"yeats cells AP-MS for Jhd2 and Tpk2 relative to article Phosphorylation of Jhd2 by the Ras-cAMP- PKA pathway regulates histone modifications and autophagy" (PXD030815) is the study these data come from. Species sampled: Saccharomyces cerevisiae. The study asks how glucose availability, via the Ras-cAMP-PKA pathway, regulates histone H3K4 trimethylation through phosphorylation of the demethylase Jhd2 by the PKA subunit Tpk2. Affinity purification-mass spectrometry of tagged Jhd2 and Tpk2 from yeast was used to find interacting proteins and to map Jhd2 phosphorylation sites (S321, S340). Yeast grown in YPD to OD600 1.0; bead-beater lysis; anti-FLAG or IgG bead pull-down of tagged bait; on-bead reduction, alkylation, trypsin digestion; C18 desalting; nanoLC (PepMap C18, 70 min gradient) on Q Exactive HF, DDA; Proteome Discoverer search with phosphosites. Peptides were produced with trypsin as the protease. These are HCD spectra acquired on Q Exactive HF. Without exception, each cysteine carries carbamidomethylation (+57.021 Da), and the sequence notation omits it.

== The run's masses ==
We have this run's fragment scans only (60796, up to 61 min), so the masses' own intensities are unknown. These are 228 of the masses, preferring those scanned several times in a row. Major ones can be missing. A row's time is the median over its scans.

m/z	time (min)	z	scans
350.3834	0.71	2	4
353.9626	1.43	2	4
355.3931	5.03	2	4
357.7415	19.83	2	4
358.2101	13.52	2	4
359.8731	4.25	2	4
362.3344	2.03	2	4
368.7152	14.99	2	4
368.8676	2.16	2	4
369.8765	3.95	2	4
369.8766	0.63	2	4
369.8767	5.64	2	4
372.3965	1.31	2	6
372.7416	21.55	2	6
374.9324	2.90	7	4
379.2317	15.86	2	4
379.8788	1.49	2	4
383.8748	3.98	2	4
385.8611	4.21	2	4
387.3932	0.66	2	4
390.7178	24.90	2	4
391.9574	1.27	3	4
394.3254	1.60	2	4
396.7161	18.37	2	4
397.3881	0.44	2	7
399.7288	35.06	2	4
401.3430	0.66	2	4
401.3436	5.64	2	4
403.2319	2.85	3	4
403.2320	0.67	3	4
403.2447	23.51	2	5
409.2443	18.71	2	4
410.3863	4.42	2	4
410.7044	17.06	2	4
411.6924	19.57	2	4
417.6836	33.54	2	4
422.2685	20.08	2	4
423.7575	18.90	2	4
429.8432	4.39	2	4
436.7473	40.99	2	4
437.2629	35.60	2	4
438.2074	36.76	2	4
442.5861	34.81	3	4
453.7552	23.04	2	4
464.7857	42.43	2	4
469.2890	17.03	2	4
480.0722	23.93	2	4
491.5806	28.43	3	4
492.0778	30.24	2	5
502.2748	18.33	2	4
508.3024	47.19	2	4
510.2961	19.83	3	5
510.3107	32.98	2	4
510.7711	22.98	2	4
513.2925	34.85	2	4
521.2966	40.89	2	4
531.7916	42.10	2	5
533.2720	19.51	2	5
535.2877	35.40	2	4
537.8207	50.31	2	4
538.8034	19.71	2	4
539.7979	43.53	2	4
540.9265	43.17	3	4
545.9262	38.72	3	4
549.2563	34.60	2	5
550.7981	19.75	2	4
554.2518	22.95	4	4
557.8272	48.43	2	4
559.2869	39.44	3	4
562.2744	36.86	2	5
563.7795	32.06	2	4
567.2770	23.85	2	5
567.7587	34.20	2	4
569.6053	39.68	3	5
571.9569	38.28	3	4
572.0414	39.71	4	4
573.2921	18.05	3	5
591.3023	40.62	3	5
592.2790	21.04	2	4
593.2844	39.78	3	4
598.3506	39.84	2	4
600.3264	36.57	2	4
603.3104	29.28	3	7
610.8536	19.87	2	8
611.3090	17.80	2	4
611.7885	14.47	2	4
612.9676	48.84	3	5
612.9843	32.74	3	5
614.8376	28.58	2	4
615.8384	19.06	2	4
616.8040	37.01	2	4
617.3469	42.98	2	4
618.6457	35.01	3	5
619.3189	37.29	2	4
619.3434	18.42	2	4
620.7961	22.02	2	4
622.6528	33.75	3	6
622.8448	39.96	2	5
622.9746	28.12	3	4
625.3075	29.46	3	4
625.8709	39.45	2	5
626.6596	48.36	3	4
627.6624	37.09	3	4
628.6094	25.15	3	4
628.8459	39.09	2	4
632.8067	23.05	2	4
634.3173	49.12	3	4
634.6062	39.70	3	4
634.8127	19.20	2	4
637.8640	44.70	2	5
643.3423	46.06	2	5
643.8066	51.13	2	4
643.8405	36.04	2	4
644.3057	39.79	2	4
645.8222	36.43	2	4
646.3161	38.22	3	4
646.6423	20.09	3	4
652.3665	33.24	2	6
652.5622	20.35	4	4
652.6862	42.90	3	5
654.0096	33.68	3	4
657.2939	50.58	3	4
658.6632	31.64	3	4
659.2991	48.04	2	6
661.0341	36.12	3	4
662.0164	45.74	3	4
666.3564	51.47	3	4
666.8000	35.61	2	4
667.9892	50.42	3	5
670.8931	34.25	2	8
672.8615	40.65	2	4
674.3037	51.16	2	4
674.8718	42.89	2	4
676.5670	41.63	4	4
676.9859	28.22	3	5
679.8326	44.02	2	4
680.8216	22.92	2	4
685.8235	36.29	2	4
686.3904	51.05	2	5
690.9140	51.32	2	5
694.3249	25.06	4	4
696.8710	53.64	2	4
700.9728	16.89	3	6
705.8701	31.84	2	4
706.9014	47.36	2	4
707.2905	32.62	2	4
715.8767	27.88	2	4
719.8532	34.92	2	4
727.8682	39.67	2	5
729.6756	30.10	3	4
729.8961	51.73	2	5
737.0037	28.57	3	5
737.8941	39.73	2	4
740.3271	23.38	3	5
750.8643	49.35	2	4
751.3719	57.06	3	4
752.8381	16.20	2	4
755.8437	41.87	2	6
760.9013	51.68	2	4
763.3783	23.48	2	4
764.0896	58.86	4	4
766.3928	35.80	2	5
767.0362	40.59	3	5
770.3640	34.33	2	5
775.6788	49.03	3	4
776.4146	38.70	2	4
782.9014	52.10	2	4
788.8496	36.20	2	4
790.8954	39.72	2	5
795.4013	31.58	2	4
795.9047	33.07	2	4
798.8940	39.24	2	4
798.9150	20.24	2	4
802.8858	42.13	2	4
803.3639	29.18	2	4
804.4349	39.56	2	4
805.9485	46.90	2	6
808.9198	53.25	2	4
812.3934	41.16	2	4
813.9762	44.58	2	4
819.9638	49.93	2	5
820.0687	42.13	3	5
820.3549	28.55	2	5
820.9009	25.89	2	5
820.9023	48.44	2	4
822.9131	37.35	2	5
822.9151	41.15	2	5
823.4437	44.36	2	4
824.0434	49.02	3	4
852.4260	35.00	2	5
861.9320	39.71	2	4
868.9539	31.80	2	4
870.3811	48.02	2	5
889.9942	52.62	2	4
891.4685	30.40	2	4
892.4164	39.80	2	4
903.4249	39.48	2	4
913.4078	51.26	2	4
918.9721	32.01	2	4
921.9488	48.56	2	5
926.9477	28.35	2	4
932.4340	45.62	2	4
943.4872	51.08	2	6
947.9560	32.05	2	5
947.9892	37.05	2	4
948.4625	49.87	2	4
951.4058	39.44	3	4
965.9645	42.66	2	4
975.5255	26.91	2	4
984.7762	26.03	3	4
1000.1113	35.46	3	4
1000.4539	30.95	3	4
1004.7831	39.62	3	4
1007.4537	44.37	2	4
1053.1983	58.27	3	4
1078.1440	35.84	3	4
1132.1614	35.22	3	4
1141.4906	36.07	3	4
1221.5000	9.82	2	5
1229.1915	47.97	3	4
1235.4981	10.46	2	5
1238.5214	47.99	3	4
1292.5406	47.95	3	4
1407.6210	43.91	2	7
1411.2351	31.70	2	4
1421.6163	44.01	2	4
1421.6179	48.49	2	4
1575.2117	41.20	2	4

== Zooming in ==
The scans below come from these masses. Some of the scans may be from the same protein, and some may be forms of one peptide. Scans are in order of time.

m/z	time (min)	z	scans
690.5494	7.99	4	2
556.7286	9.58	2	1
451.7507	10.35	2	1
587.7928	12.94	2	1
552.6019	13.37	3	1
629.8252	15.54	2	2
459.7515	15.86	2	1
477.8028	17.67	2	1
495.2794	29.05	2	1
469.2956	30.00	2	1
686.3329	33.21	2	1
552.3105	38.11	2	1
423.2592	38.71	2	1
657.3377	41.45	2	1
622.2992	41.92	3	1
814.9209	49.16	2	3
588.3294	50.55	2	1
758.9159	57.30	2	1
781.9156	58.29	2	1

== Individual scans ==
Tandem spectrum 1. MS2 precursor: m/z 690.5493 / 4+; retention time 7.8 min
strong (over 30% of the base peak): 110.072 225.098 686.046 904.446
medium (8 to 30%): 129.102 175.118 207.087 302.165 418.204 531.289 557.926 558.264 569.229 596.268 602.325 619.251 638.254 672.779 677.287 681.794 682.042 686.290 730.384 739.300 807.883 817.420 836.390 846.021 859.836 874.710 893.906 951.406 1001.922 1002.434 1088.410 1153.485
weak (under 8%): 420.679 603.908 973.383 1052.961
Peak assignments:
imm(H) 110.07
y1 175.12
b2-H2O 207.09
b2 225.10
y3 418.20
b8-H2O^2+ 420.68
y4 531.29
y15^3+ 557.93
y15^3+ isotope 558.26
b5 569.23
y16^3+ 596.27
y5 602.33
b17^3+ 619.25
b6-H2O 638.25
prec-H2O^4+ 686.05
prec-NH3^4+ 686.29
y6 730.38
b7-H2O 739.30
y14^2+ 807.88
y7 817.42
y15^2+ 836.39
b16^2+ 859.84
y24^3+ 874.71
y16^2+ 893.91
y8 904.45
y17^2+ 951.41
b9 973.38
y18^2+ 1001.92
b10 1088.41
y21^2+ 1153.49
What it could be:
1. HSTQDSTTDN[Deamidated]GSKENDHSSQAINER - high

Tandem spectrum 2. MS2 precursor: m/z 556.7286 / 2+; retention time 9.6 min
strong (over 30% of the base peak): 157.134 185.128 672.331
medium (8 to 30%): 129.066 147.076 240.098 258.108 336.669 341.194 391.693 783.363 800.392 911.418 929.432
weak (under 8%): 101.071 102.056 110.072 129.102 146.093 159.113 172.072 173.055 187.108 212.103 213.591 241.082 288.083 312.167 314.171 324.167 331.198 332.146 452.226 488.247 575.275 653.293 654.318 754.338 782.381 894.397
Peak assignments:
imm(E) 102.06
b2 173.06
b3 288.08
y5 653.29
y6 754.34
What it could be:
1. DGDATYDEAR - fairly high

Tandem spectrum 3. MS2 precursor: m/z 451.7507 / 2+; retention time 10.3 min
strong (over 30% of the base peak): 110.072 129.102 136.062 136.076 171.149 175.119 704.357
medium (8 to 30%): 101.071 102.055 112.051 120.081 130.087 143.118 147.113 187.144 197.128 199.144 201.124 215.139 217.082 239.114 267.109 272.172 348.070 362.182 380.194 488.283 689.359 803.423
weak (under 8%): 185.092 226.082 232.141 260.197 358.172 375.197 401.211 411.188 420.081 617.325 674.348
Peak assignments:
imm(E) 102.06
a2 171.15
y1 175.12
b2 199.14
y3-NH3 358.17
y3 375.20
y4 488.28
y5 617.33
y6 704.36
y7 803.42
What it could be:
1. VVSEIAER - high

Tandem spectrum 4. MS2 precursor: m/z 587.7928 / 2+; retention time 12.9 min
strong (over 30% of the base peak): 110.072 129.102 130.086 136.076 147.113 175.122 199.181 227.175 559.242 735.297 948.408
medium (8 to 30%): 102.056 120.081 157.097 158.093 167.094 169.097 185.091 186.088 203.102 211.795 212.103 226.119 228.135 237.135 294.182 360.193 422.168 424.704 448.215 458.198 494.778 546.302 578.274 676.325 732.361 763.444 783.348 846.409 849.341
Peak assignments:
imm(E) 102.06
y1-H2O 129.10
y1-NH3 130.09
y1 147.11
a2 199.18
b2 227.18
y3 422.17
y6 735.30
y7 849.34
y8 948.41
What it could be:
1. LIVNPSECDK - high

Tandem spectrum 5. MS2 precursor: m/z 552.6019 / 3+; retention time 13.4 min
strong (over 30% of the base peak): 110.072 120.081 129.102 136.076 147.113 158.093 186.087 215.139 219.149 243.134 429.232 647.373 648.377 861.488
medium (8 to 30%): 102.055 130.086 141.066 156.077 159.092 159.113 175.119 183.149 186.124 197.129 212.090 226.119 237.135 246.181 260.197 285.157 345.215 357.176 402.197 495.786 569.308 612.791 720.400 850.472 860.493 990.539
Peak assignments:
imm(E) 102.06
imm(H) 110.07
imm(F) 120.08
a2 158.09
b2 186.09
y2 260.20
b3 285.16
y5 569.31
b11^2+ 612.79
What it could be:
1. NAVFAGENFHHGDKL - medium

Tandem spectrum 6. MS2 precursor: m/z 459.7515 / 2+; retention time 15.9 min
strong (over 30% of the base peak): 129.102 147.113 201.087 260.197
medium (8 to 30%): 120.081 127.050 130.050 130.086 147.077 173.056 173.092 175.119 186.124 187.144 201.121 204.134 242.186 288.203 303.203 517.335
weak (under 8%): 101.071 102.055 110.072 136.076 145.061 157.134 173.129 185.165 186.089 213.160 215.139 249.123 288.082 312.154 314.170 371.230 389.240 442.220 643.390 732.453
Peak assignments:
y1-H2O 129.10
y1-NH3 130.09
a2 145.06
y1 147.11
b2 173.06
y2-H2O 186.12
y2 204.13
b3 288.08
y3 303.20
internal TIVG 371.23
y5 517.34
What it could be:
1. GDDLTIVGK isolated at M+1 - high

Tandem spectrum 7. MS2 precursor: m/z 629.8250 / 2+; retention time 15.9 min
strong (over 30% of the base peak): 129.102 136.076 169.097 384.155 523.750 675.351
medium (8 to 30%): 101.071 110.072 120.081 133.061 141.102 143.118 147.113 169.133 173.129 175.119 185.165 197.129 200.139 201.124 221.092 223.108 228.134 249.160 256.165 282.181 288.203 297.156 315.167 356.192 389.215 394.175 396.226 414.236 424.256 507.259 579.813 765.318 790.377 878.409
Peak assignments:
imm(Q) 101.07
y1-H2O 129.10
y1 147.11
a2 200.14
b2 228.13
b3 356.19
y3 394.18
y4 507.26
y6 675.35
y7 790.38
What it could be:
1. LNQLDPALCSK - high

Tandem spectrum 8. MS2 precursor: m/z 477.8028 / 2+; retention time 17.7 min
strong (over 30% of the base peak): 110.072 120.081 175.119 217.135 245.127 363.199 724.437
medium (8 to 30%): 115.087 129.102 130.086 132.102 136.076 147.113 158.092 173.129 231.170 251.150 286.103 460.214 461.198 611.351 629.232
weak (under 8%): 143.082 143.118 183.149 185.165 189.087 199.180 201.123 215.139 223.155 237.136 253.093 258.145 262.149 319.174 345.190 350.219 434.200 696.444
Peak assignments:
y1 132.10
y2 231.17
b6 611.35
a7 696.44
b7 724.44
What it could be:
1. KPVQTGIVL - medium

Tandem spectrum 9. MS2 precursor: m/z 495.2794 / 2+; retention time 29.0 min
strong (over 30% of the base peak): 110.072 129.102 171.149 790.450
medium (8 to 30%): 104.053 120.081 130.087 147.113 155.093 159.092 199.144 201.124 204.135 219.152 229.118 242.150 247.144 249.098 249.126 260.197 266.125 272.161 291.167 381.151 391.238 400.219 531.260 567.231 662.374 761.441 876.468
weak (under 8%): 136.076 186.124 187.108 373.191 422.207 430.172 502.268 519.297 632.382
Peak assignments:
y1-H2O 129.10
y1-NH3 130.09
y1 147.11
a2 201.12
b2 229.12
y2 260.20
y6 662.37
y7 761.44
y8 876.47
What it could be:
1. IDVSSDLLK - high

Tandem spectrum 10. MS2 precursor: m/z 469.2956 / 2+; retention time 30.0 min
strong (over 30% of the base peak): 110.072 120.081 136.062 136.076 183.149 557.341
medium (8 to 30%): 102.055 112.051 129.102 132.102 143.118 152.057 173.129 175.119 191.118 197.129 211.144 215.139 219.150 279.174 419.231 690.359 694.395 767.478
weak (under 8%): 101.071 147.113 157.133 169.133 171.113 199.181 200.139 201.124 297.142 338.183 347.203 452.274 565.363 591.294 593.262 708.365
Peak assignments:
a2 143.12
b2 171.11
y1 175.12
y5^2+ 279.17
y3 347.20
y5 557.34
y7 767.48
What it could be:
1. GIPLPIATR - fairly high

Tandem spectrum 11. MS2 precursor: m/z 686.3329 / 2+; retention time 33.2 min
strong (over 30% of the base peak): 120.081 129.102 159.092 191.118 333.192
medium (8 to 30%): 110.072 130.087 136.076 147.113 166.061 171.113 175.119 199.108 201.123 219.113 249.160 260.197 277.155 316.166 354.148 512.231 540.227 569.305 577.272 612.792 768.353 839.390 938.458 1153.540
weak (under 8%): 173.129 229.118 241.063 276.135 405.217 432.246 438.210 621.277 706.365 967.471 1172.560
Peak assignments:
imm(H) 110.07
imm(F) 120.08
a2 191.12
b2 219.11
y2 260.20
b3 276.14
y4 432.25
internal HGDK 438.21
y5 569.31
y10^2+ 577.27
y11^2+ 612.79
y6 706.37
y8 967.47
y10 1153.54
What it could be:
1. FAGENFHHGDKL - fairly high

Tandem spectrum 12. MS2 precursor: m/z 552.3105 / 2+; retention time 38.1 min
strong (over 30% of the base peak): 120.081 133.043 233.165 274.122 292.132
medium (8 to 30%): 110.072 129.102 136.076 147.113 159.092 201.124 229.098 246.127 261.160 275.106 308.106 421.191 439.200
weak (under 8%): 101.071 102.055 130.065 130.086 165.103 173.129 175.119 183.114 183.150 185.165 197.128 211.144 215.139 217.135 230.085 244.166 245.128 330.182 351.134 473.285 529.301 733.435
Peak assignments:
imm(Q) 101.07
imm(F) 120.08
y1-H2O 129.10
y1-NH3 130.09
y1 147.11
What it could be:
1. PPFVLSTQSK - low

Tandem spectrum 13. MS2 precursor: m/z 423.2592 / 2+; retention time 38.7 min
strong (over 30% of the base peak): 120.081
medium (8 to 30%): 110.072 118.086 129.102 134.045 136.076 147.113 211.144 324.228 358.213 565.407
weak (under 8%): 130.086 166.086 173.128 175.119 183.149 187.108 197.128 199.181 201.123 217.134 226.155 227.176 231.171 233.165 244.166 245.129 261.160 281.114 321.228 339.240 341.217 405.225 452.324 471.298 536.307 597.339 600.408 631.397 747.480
Peak assignments:
imm(F) 120.08
y1 134.05
internal PI-CO 183.15
internal IL-CO 199.18
internal PI 211.14
b2 226.16
internal IL 227.18
internal LF-CO 233.17
internal LF 261.16
y2 281.11
b3-H2O 321.23
internal PIL 324.23
b3 339.24
b4 452.32
b5 565.41
What it could be:
1. KPILLFD - high

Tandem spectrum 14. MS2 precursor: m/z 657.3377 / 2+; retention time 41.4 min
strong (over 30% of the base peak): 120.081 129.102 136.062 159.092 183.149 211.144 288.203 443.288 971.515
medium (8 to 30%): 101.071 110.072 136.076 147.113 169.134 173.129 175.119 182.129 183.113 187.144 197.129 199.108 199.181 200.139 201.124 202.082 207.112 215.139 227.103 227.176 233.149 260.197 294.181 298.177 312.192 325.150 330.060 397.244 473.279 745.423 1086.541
Peak assignments:
a1 101.07
y1 175.12
a2 200.14
y2 288.20
b3-H2O 325.15
y7 745.42
y9 971.52
y10 1086.54
What it could be:
1. QVDPESLAADLR - fairly high

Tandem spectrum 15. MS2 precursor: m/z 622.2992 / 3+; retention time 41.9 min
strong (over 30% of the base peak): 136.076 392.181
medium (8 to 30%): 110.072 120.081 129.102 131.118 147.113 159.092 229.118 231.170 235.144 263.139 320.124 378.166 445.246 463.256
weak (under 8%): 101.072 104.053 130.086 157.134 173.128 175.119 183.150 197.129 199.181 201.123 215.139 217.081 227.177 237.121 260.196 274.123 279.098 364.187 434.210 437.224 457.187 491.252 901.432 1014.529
Peak assignments:
imm(Q) 101.07
imm(H) 110.07
imm(F) 120.08
y1-H2O 129.10
y1-NH3 130.09
y1 147.11
y2 260.20
b2 274.12
What it could be:
1. LCQLDENTHAFEFLK - low

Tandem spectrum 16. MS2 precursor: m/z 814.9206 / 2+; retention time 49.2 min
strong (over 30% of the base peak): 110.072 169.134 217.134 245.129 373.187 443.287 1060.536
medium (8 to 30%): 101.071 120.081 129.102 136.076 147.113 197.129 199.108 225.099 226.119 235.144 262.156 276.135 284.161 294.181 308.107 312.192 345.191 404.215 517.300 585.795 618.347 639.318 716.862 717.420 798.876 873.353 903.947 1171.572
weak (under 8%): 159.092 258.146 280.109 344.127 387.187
Peak assignments:
imm(Q) 101.07
imm(F) 120.08
y1-H2O 129.10
y1 147.11
a2 169.13
b2 197.13
y2-H2O 258.15
b3 294.18
internal PMD 344.13
internal PFQ 373.19
y3-NH3 387.19
y3 404.22
y4 517.30
y10-H2O^2+ 585.80
y5 618.35
y12^2+ 716.86
y6 717.42
y9 1060.54
y10-NH3 1171.57
What it could be:
1. PVPFQPMDVTLQEK - high

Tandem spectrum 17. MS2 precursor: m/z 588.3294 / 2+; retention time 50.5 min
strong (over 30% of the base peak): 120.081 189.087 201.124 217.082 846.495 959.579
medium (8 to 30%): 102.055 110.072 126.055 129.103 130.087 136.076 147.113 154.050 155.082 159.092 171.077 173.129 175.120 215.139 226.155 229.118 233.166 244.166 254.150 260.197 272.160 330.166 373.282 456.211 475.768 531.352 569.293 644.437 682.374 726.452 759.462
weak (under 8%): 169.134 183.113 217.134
Peak assignments:
imm(E) 102.06
y1-H2O 129.10
y1-NH3 130.09
y1 147.11
internal LS-CO 173.13
internal LS-H2O 183.11
a2 189.09
internal LS 201.12
internal TL 215.14
b2 217.08
internal DL 229.12
internal LGT-H2O 254.15
y2 260.20
internal LGT 272.16
b3 330.17
y3 373.28
y5 531.35
y6 644.44
y7 759.46
y8 846.50
y9 959.58
What it could be:
1. SELSDLGTLIK - high

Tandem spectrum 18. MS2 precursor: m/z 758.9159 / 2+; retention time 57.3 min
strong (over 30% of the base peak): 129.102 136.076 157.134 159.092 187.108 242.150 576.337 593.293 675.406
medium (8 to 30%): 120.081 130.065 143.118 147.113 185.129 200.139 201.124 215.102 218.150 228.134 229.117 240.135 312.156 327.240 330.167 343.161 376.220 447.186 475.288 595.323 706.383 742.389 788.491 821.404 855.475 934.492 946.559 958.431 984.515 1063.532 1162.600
Peak assignments:
imm(F) 120.08
y1-H2O 129.10
y1 147.11
a2 157.13
b2 185.13
b3 242.15
internal PSFD 447.19
y5 593.29
y6 706.38
y7 821.40
y8 934.49
y9 1063.53
y10 1162.60
What it could be:
1. AIGIVELDLPSFDK - high

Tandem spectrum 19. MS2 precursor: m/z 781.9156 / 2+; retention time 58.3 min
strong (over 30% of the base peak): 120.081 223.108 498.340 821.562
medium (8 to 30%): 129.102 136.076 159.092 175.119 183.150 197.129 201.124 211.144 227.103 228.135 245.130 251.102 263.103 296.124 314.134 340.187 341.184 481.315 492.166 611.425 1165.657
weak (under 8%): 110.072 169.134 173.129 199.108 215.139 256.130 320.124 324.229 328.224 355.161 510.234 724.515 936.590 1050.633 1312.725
Peak assignments:
imm(F) 120.08
imm(Y) 136.08
y1 175.12
internal PL-CO 183.15
internal PL 211.14
a2 223.11
b2 251.10
internal FD 263.10
internal PLL 324.23
y4-NH3 481.32
y4 498.34
y5 611.43
y6 724.52
y7 821.56
y8 936.59
y9 1050.63
y10 1165.66
y11 1312.73
What it could be:
1. SYFDNDPLLPILR - high

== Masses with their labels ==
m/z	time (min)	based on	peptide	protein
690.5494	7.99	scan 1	HSTQDSTTDN[Deamidated]GSKENDHSSQAINER	UTP22
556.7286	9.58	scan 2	DGDATYDEAR	SAC6
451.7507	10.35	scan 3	VVSEIAER	BDH1
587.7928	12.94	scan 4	LIVNPSECDK	UTP22
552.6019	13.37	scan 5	NAVFAGENFHHGDKL (uncertain)	ENO1, if the peptide is right
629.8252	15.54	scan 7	LNQLDPALCSK	SAC6
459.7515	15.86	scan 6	GDDLTIVGK isolated at M+1	TMA64
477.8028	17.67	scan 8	KPVQTGIVL (uncertain)	NAB2, if the peptide is right
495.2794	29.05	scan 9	IDVSSDLLK	RTT106
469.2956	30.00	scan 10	GIPLPIATR	UTP22
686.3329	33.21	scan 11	FAGENFHHGDKL	ENO1
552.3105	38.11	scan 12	PPFVLSTQSK (only a guess)	TMA64, if the peptide is right
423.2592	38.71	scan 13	KPILLFD	RTT106
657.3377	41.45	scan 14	QVDPESLAADLR	TMA64
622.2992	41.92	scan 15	LCQLDENTHAFEFLK (uncertain)	GEF1, if the peptide is right
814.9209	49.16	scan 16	PVPFQPMDVTLQEK	BDH1
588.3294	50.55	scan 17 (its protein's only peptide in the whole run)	SELSDLGTLIK	CDC4 (rests on one peptide)
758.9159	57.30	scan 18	AIGIVELDLPSFDK	TMA64
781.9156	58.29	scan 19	SYFDNDPLLPILR	UTP22

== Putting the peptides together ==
- Scans 1, 4, 10 and 19: 4 peptides of U3 small nucleolar RNA-associated protein 22 (UTP22, P53254). These scans cover residues 24-48, 257-269, 617-626 and 1055-1063 of its 1237 residues.
- Scans 2 and 7: 2 peptides of Fimbrin (SAC6, P32599). These scans cover residues 48-57 and 327-337 of its 642 residues.
- Scans 3 and 16: 2 peptides of (R,R)-butanediol dehydrogenase (BDH1, P39714). These scans cover residues 218-225 and 297-310 of its 382 residues.
- Scans 6, 14 and 18: 3 peptides of Translation machinery-associated protein 64 (TMA64, Q04600). These scans cover residues 141-154, 312-320 and 498-509 of its 565 residues. Scan 12 may belong here too.
- Scans 9 and 13: 2 peptides of Histone chaperone RTT106 (RTT106, P40161). These scans cover residues 55-63 and 246-252 of its 455 residues.